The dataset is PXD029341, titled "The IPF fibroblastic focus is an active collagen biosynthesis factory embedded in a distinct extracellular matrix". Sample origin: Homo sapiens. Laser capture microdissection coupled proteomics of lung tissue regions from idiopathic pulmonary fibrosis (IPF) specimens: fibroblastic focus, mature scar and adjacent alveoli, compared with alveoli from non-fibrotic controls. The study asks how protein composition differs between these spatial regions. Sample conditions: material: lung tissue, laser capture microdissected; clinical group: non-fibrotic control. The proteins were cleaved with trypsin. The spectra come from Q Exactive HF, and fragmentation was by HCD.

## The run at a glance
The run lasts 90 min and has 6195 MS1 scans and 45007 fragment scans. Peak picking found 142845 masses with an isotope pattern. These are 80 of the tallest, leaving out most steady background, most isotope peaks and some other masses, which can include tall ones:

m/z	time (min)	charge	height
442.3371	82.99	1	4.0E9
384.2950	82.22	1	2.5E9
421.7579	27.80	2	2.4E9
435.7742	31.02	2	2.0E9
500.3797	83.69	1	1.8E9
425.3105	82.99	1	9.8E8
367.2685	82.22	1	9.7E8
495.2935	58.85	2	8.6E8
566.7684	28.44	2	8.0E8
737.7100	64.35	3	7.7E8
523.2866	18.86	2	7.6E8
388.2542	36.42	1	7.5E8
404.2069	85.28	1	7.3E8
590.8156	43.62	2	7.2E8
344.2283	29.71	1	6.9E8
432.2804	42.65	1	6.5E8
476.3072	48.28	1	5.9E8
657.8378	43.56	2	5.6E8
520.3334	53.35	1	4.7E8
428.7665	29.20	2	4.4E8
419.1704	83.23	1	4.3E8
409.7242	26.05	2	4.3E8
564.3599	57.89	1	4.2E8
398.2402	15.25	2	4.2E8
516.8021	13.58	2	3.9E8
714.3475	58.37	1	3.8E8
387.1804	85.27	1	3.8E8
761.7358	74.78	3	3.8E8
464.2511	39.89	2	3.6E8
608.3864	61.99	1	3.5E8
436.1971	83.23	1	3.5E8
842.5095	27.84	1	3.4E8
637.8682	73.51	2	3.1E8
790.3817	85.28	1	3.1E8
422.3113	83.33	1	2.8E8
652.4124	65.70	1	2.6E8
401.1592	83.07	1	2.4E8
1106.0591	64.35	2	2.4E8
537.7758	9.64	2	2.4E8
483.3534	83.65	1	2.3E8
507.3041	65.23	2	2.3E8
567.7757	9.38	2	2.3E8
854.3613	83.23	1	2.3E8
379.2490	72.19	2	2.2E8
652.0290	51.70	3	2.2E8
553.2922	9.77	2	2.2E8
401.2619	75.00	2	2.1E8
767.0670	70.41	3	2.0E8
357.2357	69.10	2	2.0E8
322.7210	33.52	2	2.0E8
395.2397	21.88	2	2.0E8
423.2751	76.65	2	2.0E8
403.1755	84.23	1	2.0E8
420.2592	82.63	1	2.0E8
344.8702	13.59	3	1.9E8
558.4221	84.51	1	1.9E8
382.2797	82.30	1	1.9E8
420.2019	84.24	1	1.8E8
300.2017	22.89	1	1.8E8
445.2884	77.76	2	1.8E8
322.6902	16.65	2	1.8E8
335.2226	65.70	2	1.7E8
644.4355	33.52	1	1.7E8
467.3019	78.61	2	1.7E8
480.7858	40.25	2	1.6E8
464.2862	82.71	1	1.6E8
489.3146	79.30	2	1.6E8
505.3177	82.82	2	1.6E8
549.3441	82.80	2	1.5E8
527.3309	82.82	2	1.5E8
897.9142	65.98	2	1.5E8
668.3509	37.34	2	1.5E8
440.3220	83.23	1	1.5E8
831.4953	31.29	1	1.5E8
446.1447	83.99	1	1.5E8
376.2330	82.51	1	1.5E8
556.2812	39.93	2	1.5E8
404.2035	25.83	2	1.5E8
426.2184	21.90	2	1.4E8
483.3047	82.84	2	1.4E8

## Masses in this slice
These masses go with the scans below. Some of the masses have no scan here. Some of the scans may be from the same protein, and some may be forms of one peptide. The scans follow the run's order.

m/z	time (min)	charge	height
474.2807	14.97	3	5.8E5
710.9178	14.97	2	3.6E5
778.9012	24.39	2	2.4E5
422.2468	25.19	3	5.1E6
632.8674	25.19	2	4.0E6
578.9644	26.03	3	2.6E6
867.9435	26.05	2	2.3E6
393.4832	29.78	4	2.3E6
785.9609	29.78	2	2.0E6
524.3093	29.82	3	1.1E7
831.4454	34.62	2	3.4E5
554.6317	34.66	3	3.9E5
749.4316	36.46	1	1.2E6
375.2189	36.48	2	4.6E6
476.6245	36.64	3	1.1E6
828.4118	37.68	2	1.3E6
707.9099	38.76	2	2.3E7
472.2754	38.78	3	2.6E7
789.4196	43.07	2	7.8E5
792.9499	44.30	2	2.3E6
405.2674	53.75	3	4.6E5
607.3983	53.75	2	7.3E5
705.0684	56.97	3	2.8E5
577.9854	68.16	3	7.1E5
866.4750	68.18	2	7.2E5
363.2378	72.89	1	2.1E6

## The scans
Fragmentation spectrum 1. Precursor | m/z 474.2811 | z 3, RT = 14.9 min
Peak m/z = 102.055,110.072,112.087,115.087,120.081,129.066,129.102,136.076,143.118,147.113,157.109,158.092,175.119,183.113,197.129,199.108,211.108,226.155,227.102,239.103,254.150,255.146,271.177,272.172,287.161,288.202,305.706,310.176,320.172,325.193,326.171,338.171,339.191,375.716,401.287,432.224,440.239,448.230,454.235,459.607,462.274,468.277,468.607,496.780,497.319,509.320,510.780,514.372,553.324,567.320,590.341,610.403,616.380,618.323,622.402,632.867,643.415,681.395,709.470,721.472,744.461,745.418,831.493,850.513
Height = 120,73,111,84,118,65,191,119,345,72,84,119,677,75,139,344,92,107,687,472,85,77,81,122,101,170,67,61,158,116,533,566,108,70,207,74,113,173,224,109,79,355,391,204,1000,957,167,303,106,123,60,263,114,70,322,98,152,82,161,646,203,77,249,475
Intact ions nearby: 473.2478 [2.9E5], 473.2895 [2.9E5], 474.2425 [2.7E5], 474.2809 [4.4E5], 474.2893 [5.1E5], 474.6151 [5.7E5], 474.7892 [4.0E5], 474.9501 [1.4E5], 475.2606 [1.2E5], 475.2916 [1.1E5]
Candidate: RYQK(me)STELLIR
Reliability: high
Could also be: none close
Peak labels: 102.055 [immonium E], 112.087 [immonium R-NH3], 136.076 [immonium Y], 157.109 [y1-H2O], 158.092 [y1-NH3], 175.119 [y1], 271.177 [y2-NH3], 287.161 [b4-NH3 2+], 288.202 [y2], 320.172 [b2], 339.191 [b5 2+], 401.287 [y3], 448.230 [b3], 454.235 [b7 2+], 468.277 [parent-H2O 3+], 468.607 [parent-NH3 3+], 510.780 [b8 2+], 514.372 [y4], 567.320 [b9 2+], 590.341 [b4], 632.867 [y10 2+], 643.415 [y5], 744.461 [y6], 831.493 [y7]

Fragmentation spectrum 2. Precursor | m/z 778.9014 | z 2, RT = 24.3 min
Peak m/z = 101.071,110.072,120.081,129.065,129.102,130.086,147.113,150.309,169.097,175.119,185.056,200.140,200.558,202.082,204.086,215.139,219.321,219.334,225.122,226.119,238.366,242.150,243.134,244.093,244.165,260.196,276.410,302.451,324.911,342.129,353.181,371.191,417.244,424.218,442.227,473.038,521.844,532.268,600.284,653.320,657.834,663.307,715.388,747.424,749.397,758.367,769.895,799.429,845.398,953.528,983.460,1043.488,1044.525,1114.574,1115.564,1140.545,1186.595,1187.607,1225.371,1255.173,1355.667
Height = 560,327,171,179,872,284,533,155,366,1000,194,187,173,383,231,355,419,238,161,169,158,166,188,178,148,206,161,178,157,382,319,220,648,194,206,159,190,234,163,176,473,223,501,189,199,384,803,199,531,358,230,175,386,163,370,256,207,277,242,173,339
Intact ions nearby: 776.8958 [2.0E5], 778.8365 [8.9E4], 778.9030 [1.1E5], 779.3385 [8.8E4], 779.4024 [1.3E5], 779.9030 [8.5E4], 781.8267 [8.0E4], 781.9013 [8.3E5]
Candidate: ELQAAGK(me)SPEDLER
Reliability: high
Could also be: none close
Peak labels: 101.071 [immonium Q], 175.119 [y1], 215.139 [a2], 225.122 [b2-H2O], 243.134 [b2], 342.129 [internal-PED], 353.181 [b3-H2O], 371.191 [b3], 417.244 [y3], 424.218 [b4-H2O], 442.227 [b4], 532.268 [y4], 657.834 [y12 2+], 758.367 [y6], 769.895 [parent-H2O 2+], 799.429 [b8], 845.398 [y7], 1044.525 [y9], 1115.564 [y10], 1140.545 [b11], 1186.595 [y11], 1187.607 [y11 M+1]

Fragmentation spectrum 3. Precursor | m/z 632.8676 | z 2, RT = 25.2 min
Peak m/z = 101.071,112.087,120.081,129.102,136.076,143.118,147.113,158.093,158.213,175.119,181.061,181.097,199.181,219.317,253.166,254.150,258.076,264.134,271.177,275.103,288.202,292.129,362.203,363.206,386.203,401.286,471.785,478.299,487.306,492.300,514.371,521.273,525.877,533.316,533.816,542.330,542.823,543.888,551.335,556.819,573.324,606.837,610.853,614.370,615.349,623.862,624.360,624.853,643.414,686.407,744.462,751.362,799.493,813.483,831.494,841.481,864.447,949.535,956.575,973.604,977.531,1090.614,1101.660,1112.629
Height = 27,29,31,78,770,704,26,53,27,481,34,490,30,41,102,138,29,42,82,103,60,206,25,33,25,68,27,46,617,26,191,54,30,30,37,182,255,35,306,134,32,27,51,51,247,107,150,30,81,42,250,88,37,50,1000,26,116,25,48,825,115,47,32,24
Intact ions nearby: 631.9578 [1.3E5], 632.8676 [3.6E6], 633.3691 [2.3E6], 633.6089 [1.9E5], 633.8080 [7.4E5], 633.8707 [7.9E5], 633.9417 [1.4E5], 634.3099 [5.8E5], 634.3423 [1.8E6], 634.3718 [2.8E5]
Compared with scan 1, this peptide measures about 156.10 Da lighter. Shared peaks include scan 1's y1, y2, y3, y4, y5, y6 and y7. Shifted by that mass: that scan's b3 to 292.129 (b2 here).
Candidate: YQK(me)STELLIR
Reliability: high
Could also be: none close
Peak labels: 101.071 [immonium Q], 112.087 [immonium R-NH3], 136.076 [immonium Y], 158.093 [y1-NH3], 175.119 [y1], 264.134 [a2], 271.177 [y2-NH3], 275.103 [b2-NH3], 288.202 [y2], 292.129 [b2], 401.286 [y3], 478.299 [y8-H2O 2+], 487.306 [y8 2+], 514.371 [y4], 521.273 [b4], 542.330 [y9-H2O 2+], 542.823 [y9-NH3 2+], 551.335 [y9 2+], 623.862 [parent-H2O 2+], 624.360 [parent-H2O 2+ M+1], 643.414 [y5], 744.462 [y6], 751.362 [b6], 813.483 [y7-H2O], 831.494 [y7], 864.447 [b7], 949.535 [a8], 956.575 [y8-NH3], 973.604 [y8], 977.531 [b8], 1090.614 [b9], 1101.660 [y9]

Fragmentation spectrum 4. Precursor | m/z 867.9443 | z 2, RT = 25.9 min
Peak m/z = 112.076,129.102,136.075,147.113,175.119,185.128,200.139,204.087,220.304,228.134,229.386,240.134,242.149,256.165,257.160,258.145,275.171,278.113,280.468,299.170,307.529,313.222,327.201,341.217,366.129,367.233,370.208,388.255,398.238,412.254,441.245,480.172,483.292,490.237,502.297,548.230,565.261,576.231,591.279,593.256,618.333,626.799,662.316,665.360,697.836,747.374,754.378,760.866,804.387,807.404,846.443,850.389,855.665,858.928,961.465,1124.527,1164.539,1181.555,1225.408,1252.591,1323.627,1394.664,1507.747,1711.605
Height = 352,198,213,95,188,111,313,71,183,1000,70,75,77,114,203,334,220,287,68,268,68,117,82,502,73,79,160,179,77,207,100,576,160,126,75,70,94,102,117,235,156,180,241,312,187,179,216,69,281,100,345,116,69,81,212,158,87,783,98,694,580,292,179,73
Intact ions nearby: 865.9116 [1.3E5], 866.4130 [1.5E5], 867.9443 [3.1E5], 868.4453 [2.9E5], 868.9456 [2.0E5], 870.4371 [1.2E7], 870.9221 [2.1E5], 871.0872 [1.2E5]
Candidate: K(fo)ALAAAGYDVEKNNSR
Reliability: high
Could also be: none close
Peak labels: 129.102 [a1], 136.075 [immonium Y], 175.119 [y1], 185.128 [internal-AL], 200.139 [a2], 228.134 [b2], 240.134 [internal-EK-H2O], 256.165 [internal-ALA], 258.145 [internal-EK], 313.222 [a3], 327.201 [internal-ALAA], 341.217 [b3], 412.254 [b4], 483.292 [b5], 490.237 [y4], 591.279 [y10 2+], 618.333 [y5], 626.799 [y11 2+], 662.316 [y12 2+], 697.836 [y13 2+], 747.374 [y6], 754.378 [y14 2+], 846.443 [y7], 858.928 [parent-H2O 2+], 961.465 [y8], 1124.527 [y9], 1181.555 [y10], 1252.591 [y11], 1323.627 [y12], 1394.664 [y13], 1507.747 [y14]

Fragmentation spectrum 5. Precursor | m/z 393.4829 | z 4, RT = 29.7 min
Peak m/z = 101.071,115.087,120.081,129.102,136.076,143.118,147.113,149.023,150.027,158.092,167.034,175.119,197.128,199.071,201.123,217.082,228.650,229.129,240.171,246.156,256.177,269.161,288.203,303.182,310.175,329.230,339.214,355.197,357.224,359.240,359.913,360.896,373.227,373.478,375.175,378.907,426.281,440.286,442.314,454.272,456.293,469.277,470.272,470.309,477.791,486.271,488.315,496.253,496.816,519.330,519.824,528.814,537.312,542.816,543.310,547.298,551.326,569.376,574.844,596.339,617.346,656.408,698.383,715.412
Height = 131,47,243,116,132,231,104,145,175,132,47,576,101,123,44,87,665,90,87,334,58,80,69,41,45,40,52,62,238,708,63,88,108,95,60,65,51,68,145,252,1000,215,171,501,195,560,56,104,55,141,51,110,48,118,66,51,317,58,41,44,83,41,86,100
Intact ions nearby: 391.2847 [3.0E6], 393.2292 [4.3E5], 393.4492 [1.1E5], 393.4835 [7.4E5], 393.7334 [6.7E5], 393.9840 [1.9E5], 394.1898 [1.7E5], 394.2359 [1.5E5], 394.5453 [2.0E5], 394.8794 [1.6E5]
Candidate: RVTIM(ox)PK(me)DIQLAR
Reliability: high
Could also be: none close
Peak labels: 101.071 [immonium Q], 120.081 [b2-NH3 2+], 158.092 [y1-NH3], 175.119 [y1], 201.123 [internal-VT], 229.129 [y2-NH3], 240.171 [internal-PK(me)], 246.156 [y2], 256.177 [b2], 329.230 [a3], 339.214 [b3-H2O], 355.197 [internal-PK(me)D], 357.224 [b3], 359.240 [y3], 442.314 [a4], 469.277 [y8-NH3 2+], 470.272 [y4-NH3], 470.309 [b4], 477.791 [y8 2+], 486.271 [b8 2+], 542.816 [b9 2+], 596.339 [internal-PK(me)DIQ], 617.346 [b5], 698.383 [y6-NH3], 715.412 [y6]

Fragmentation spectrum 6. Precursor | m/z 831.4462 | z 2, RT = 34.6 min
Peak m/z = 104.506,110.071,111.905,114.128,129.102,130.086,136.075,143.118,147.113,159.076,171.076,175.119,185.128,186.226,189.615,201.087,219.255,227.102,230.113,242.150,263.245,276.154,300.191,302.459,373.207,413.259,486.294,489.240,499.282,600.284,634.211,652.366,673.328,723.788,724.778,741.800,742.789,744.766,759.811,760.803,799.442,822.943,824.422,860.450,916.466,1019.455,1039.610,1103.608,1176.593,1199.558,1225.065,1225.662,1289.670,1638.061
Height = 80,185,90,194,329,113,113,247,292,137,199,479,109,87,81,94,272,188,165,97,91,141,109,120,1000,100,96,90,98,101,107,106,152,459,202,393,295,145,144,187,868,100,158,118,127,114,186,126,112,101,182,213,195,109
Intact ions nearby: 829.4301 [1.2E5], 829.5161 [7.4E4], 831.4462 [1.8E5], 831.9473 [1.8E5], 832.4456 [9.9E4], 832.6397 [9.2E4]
Candidate: SAAETVTK(me)GGIM(ox)LPEK
Reliability: high
Could also be: none close
Peak labels: 129.102 [y1-H2O], 130.086 [y1-NH3], 147.113 [y1], 159.076 [b2], 230.113 [b3], 276.154 [y2], 373.207 [y3], 486.294 [y4], 652.366 [y12 2+], 799.442 [parent-CH4SO 2+], 860.450 [y8], 916.466 [b10], 1039.610 [y10-CH4SO], 1103.608 [y10], 1176.593 [b12], 1289.670 [b13]

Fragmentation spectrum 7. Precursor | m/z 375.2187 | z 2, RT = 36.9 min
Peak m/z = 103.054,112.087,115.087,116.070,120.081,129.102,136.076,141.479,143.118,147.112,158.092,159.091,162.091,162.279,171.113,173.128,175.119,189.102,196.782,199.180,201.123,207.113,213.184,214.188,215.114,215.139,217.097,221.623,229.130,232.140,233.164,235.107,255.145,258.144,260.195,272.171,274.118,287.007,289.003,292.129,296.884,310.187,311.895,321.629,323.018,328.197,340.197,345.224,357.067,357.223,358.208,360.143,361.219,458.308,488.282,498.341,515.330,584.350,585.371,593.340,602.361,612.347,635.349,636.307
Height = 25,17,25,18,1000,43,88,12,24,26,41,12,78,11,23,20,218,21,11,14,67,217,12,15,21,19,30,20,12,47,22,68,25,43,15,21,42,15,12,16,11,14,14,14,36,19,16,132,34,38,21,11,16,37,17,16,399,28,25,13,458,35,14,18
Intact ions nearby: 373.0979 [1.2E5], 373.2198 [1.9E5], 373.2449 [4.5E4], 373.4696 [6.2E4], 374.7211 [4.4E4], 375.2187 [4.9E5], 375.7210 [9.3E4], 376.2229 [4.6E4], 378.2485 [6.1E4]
Candidate: FSGLLGR
Reliability: very high
Could also be: none close
Peak labels: 112.087 [immonium R-NH3], 120.081 [immonium F], 143.118 [internal-GL-CO], 158.092 [y1-NH3], 171.113 [internal-GL], 175.119 [y1], 207.113 [a2], 215.114 [y2-NH3], 217.097 [b2-H2O], 232.140 [y2], 235.107 [b2], 258.144 [internal-SGL], 274.118 [b3-H2O], 292.129 [b3], 328.197 [y3-NH3], 345.224 [y3], 458.308 [y4], 515.330 [y5], 584.350 [y6-H2O], 602.361 [y6]

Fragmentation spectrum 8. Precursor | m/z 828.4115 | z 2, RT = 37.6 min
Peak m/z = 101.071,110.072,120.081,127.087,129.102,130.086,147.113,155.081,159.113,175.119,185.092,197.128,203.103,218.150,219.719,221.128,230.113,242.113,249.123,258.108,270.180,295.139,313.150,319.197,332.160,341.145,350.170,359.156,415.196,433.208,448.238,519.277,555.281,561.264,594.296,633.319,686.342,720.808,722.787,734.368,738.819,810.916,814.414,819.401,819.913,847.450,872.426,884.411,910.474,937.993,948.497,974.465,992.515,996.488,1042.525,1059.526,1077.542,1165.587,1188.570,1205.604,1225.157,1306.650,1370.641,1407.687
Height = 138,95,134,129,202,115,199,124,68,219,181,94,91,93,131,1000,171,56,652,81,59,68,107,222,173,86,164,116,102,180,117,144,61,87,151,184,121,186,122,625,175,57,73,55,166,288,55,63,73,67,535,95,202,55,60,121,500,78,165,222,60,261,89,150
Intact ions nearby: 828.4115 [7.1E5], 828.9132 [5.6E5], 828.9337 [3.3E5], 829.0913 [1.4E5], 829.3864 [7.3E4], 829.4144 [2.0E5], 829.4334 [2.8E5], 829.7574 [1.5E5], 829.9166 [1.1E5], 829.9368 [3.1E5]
Candidate: TFTTQETITNAETAK
Reliability: very high
Could also be: none close
Peak labels: 101.071 [immonium Q], 120.081 [immonium F], 129.102 [y1-H2O], 130.086 [y1-NH3], 147.113 [y1], 185.092 [internal-TT-H2O], 203.103 [internal-TT], 218.150 [y2], 221.128 [a2], 230.113 [internal-TQ], 249.123 [b2], 258.108 [internal-QE], 319.197 [y3], 332.160 [b3-H2O], 341.145 [internal-TQE-H2O], 350.170 [b3], 359.156 [internal-TQE], 433.208 [b4-H2O], 448.238 [y4], 519.277 [y5], 561.264 [b5-H2O], 594.296 [y11-H2O 2+], 633.319 [y6], 734.368 [y7], 819.401 [parent-H2O 2+], 847.450 [y8], 948.497 [y9], 1059.526 [y10-H2O], 1077.542 [y10], 1188.570 [y11-NH3], 1205.604 [y11], 1306.650 [y12], 1407.687 [y13]

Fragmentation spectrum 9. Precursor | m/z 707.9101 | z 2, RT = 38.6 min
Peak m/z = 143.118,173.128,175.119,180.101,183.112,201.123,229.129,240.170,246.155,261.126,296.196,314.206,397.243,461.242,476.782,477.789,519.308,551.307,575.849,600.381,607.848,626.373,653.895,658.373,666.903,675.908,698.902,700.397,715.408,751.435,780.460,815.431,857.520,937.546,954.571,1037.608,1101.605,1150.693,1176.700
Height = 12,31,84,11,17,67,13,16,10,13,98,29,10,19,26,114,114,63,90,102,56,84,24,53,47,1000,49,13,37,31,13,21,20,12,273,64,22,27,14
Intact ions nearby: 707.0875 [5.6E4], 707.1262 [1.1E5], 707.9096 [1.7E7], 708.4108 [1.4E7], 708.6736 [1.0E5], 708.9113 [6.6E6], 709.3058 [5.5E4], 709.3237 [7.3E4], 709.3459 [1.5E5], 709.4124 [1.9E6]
Against scan 5, the neutral mass is about 156.10 Da lighter. Shared peaks include that scan's y1, y2, y6 and y8 2+. Shifted by that mass: that scan's b3 to 201.123 (b2 here), b4 to 314.206 (b3 here), b5 to 461.242 (b4 here).
Candidate: VTIM(ox)PK(me)DIQLAR
Reliability: high
Could also be: none close
Peak labels: 173.128 [a2], 175.119 [y1], 183.112 [b2-H2O], 201.123 [b2], 229.129 [y2-NH3], 240.170 [internal-PK(me)], 246.155 [y2], 261.126 [internal-IM(ox)], 296.196 [b3-H2O], 314.206 [b3], 397.243 [b4-CH4SO], 461.242 [b4], 477.789 [y8 2+], 519.308 [y9-CH4SO 2+], 551.307 [y9 2+], 575.849 [y10-CH4SO 2+], 600.381 [y5], 607.848 [y10 2+], 626.373 [y11-CH4SO 2+], 658.373 [y11 2+], 675.908 [parent-CH4SO 2+], 698.902 [parent-H2O 2+], 715.408 [y6], 751.435 [b7-CH4SO], 815.431 [b7], 857.520 [y7], 937.546 [y8-NH3], 954.571 [y8], 1037.608 [y9-CH4SO], 1101.605 [y9], 1150.693 [y10-CH4SO], 1176.700 [b11-CH4SO]

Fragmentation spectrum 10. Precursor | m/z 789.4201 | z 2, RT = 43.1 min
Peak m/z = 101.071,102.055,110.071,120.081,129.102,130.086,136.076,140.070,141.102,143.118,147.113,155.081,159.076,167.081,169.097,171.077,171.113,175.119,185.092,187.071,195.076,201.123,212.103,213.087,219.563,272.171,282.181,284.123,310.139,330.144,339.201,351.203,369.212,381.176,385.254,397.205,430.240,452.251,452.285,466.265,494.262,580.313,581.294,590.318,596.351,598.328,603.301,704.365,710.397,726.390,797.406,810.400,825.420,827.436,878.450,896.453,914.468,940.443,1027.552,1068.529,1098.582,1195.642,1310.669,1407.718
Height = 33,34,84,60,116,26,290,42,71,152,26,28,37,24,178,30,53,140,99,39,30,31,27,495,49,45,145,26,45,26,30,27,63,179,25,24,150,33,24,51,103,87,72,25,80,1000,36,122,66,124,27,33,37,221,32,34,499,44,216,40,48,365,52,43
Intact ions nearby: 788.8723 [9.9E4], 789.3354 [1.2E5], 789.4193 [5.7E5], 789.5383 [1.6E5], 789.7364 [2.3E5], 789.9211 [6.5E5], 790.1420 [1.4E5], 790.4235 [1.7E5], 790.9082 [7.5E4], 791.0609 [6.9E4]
Candidate: GLPDPALSTQPAPASR
Reliability: very high
Could also be: none close
Peak labels: 101.071 [immonium Q], 141.102 [internal-PA-CO], 143.118 [a2], 159.076 [internal-AS], 169.097 [internal-PA], 171.113 [b2], 175.119 [y1], 185.092 [internal-PD-CO], 201.123 [internal-LS], 213.087 [internal-PD], 282.181 [internal-PAL], 284.123 [internal-DPA], 310.139 [internal-PDP], 369.212 [internal-PALS], 381.176 [internal-PDPA], 397.205 [internal-DPAL], 430.240 [y4], 494.262 [internal-PDPAL], 581.294 [internal-PDPALS], 598.328 [y6], 704.365 [y14 2+], 726.390 [y7], 827.436 [y8], 896.453 [y9-H2O], 914.468 [y9], 1027.552 [y10], 1098.582 [y11], 1195.642 [y12], 1310.669 [y13], 1407.718 [y14]

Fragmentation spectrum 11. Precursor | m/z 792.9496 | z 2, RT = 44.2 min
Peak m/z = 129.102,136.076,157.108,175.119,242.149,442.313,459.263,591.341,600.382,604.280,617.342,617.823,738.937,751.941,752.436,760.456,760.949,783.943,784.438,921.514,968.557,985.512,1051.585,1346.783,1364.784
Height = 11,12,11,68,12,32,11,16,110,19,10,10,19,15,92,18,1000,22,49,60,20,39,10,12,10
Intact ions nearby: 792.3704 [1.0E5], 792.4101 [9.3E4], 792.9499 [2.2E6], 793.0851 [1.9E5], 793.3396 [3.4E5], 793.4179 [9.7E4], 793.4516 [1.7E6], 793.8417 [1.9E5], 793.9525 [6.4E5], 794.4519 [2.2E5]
Candidate: RVTIM(ox)PK(fo)DIQLAR
Reliability: low
Could also be: none close
Peak labels: 157.108 [y1-H2O], 175.119 [y1], 600.382 [y5], 617.342 [b5], 760.949 [parent-CH4SO 2+], 783.943 [parent-H2O 2+], 784.438 [parent-NH3 2+], 921.514 [b8-CH4SO], 968.557 [y8], 985.512 [b8], 1051.585 [y9-CH4SO], 1346.783 [b12-CH4SO], 1364.784 [y12-CH4SO]

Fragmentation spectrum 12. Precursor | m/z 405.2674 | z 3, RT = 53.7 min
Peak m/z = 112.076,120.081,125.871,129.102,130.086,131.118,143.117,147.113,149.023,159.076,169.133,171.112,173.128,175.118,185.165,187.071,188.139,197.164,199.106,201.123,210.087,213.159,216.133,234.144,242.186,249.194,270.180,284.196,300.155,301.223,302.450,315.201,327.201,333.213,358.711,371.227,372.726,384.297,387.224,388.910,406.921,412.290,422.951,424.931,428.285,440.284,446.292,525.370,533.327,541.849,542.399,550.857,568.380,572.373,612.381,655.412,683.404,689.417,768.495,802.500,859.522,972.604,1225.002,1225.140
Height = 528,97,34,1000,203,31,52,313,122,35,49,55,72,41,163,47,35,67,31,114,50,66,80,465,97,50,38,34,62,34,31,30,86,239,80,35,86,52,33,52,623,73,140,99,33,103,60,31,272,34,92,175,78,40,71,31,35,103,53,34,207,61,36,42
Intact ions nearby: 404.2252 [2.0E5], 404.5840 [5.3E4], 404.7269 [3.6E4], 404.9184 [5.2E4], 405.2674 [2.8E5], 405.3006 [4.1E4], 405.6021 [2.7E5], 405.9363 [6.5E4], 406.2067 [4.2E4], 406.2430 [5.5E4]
Candidate: IKLGLK(fo)SLVSK
Reliability: moderate
Could also be: IKLGIK(fo)SLVSK (very low)
The I/L forms fit the peaks equally well.
Peak labels, assuming the first: 129.102 [y1-H2O], 130.086 [y1-NH3], 147.113 [y1], 169.133 [b3-H2O 2+], 216.133 [y2-H2O], 234.144 [y2], 242.186 [b2], 284.196 [internal-LGL], 315.201 [y3-H2O], 327.201 [internal-GLK(fo)], 333.213 [y3], 384.297 [a4], 387.224 [internal-SLVS], 412.290 [b4], 428.285 [y4-H2O], 440.284 [internal-LGLK(fo)], 446.292 [y4], 525.370 [b5], 533.327 [y5], 541.849 [y10-H2O 2+], 550.857 [y10 2+], 689.417 [y6], 768.495 [b7], 802.500 [y7], 859.522 [y8], 972.604 [y9]

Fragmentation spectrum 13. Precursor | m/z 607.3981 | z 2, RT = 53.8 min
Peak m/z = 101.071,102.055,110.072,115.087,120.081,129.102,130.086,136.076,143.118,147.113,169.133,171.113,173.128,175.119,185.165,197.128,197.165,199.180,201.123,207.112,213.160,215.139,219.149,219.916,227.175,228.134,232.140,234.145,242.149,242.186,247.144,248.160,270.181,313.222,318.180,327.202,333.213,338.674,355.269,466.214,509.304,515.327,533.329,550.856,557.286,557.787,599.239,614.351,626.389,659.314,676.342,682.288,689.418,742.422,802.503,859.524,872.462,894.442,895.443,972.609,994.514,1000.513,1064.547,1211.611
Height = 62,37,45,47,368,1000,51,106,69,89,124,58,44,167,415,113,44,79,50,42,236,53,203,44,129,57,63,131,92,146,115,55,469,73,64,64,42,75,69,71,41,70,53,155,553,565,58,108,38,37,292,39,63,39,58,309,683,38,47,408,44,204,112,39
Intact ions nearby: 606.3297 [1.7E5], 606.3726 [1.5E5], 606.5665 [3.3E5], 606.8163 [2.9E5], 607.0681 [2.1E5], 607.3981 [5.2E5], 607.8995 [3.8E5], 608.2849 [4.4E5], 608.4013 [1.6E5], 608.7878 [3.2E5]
Candidate: IKLGLK(fo)SLVSK
Reliability: moderate
Could also be: IKLGIK(fo)SLVSK (very low)
The I/L forms fit the peaks equally well.
Peak labels, assuming the first: 129.102 [y1-H2O], 130.086 [y1-NH3], 147.113 [y1], 234.145 [y2], 242.186 [b2], 333.213 [y3], 355.269 [b3], 533.329 [y5], 550.856 [y10 2+], 689.418 [y6], 802.503 [y7], 859.524 [y8], 972.609 [y9]

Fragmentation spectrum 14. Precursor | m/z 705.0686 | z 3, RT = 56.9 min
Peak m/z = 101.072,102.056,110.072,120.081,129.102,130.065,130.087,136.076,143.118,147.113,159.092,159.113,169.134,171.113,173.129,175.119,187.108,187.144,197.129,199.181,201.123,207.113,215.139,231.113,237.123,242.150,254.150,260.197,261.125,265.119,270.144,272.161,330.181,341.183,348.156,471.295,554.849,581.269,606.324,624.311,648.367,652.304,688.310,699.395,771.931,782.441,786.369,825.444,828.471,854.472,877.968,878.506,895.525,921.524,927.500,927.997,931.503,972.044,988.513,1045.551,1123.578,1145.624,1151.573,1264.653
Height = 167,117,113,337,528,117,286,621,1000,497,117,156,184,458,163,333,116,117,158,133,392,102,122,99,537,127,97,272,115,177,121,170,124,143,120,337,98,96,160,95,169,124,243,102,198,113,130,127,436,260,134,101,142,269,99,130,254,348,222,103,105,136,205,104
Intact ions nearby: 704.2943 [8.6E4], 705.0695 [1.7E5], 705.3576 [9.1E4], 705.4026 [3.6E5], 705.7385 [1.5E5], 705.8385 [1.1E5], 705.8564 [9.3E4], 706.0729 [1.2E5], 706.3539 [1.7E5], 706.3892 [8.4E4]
Candidate: GLTSVINQK(me)LKDDEVAQLK
Reliability: very low
Could also be: none close
Peak labels: 101.072 [immonium Q], 102.056 [immonium E], 129.102 [y1-H2O], 130.087 [y1-NH3], 143.118 [a2], 147.113 [y1], 171.113 [b2], 254.150 [b3-H2O], 260.197 [y2], 272.161 [b3], 341.183 [b4-H2O], 648.367 [y17 3+], 699.395 [parent-NH3 3+], 771.931 [y13 2+], 828.471 [y14 2+], 854.472 [b16-H2O 2+], 921.524 [y16 2+], 927.500 [b17 2+], 927.997 [b17 2+ M+1], 972.044 [y17 2+], 1045.551 [y9]

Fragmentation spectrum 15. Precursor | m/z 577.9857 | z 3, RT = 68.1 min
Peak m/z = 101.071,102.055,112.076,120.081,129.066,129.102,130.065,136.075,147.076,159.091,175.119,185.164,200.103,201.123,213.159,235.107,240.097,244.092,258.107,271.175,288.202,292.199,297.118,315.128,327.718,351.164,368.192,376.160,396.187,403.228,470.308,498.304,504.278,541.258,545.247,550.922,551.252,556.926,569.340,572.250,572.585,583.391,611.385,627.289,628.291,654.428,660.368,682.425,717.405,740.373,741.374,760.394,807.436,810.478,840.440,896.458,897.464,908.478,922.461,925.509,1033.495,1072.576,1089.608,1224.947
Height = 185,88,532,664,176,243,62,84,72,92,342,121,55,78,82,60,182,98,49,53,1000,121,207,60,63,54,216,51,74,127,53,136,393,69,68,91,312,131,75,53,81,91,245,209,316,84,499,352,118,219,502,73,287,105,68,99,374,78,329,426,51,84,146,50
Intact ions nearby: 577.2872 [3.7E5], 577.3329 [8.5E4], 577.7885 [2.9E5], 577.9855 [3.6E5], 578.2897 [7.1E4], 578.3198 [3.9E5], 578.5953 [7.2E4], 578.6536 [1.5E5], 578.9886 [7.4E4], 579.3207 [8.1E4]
Candidate: LVREIAQDFK(fo)TDLR
Reliability: high
Could also be: none close
Peak labels: 101.071 [immonium Q], 102.055 [immonium E], 120.081 [immonium F], 175.119 [y1], 185.164 [a2], 200.103 [internal-AQ], 213.159 [b2], 244.092 [internal-QD], 271.175 [y2-NH3], 288.202 [y2], 315.128 [internal-AQD], 403.228 [y3], 470.308 [a4], 498.304 [b4], 504.278 [y4], 583.391 [a5], 611.385 [b5], 654.428 [a6], 660.368 [y5], 682.425 [b6], 760.394 [y12 2+], 807.436 [y6], 810.478 [b7], 908.478 [b8-NH3], 922.461 [y7], 925.509 [b8], 1033.495 [y8-NH3], 1072.576 [b9]

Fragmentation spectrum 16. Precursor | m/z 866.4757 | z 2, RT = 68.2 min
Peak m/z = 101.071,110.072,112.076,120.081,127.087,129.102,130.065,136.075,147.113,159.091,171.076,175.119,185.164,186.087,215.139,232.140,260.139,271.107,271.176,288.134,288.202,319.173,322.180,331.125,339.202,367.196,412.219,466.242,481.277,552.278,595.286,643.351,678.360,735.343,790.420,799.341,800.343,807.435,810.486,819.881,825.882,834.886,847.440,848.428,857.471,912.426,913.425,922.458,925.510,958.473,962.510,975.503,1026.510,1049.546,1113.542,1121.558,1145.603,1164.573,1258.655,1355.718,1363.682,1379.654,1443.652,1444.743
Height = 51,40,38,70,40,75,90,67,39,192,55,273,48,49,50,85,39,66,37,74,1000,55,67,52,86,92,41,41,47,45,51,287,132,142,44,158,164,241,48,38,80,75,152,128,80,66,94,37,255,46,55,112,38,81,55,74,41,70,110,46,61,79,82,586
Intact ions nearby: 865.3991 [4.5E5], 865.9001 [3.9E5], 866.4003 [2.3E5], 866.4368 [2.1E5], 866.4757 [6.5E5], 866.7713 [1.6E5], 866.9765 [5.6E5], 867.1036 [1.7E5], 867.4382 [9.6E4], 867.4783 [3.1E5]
Candidate: LVREIAQDFK(fo)TDLR
Reliability: low
Could also be: none close
Peak labels: 101.071 [immonium Q], 120.081 [immonium F], 175.119 [y1], 185.164 [a2], 271.176 [y2-NH3], 288.202 [y2], 481.277 [b4-NH3], 552.278 [y9-H2O 2+], 807.435 [y6], 810.486 [b7], 857.471 [parent-H2O 2+], 922.458 [y7], 925.510 [b8], 1121.558 [y9], 1363.682 [y11], 1444.743 [b12]

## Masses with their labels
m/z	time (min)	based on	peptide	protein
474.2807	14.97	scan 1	RYQK(me)STELLIR	H3-3A (or a close relative)
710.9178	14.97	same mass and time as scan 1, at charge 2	RYQK(me)STELLIR	H3-3A (or a close relative)
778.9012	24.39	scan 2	ELQAAGK(me)SPEDLER	GPI
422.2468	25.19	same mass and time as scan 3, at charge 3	YQK(me)STELLIR	H3-3A (or a close relative)
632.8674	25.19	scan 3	YQK(me)STELLIR	H3-3A (or a close relative)
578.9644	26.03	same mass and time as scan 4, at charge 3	K(fo)ALAAAGYDVEKNNSR	H1-4 (or a close relative)
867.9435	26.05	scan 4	K(fo)ALAAAGYDVEKNNSR	H1-4 (or a close relative)
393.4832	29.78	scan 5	RVTIM(ox)PK(me)DIQLAR	H3-3A (or a close relative)
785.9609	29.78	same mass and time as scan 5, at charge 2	RVTIM(ox)PK(me)DIQLAR	H3-3A (or a close relative)
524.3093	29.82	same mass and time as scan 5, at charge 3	RVTIM(ox)PK(me)DIQLAR	H3-3A (or a close relative)
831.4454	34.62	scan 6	SAAETVTK(me)GGIM(ox)LPEK	HSPE1
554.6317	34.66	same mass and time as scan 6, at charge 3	SAAETVTK(me)GGIM(ox)LPEK	HSPE1
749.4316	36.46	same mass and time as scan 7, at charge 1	FSGLLGR	IL16
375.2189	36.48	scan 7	FSGLLGR	IL16
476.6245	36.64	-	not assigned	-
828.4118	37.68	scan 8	TFTTQETITNAETAK	GPI
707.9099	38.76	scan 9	VTIM(ox)PK(me)DIQLAR	H3-3A (or a close relative)
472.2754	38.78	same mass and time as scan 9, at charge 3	VTIM(ox)PK(me)DIQLAR	H3-3A (or a close relative)
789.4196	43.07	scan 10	GLPDPALSTQPAPASR	IL16
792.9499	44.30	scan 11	RVTIM(ox)PK(fo)DIQLAR (only a guess)	H3-3A (or a close relative), if the peptide is right
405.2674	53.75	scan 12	IKLGLK(fo)SLVSK (I or L uncertain)	H1-4 (or a close relative)
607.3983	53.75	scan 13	IKLGLK(fo)SLVSK (I or L uncertain)	H1-4 (or a close relative)
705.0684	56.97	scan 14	GLTSVINQK(me)LKDDEVAQLK (only a guess)	LDHB, if the peptide is right
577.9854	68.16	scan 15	LVREIAQDFK(fo)TDLR	H3-3A (or a close relative)
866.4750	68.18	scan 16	LVREIAQDFK(fo)TDLR (only a guess)	H3-3A (or a close relative), if the peptide is right
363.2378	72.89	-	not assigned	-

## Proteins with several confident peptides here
- Scans 1, 3, 5, 9 and 15: 5 peptides of Histone H3.3 (H3-3A, P84243). These scans cover residues 54-64, 71-84 and 117-129 of its 136 residues. Each could also come from a close relative. Scans 11 and 16 may belong here too.
- Scans 2 and 8: 2 peptides of Glucose-6-phosphate isomerase (GPI, P06744). These scans cover residues 212-226 and 448-461 of its 558 residues.
- Scans 4, 12 and 13: 2 peptides of Histone H1.4 (H1-4, P10412). These scans cover residues 64-90 of its 219 residues. Each could also come from a close relative.
- Scans 7 and 10: 2 peptides of Pro-interleukin-16 (IL16, Q14005). These scans cover residues 808-823 and 883-889 of its 1332 residues.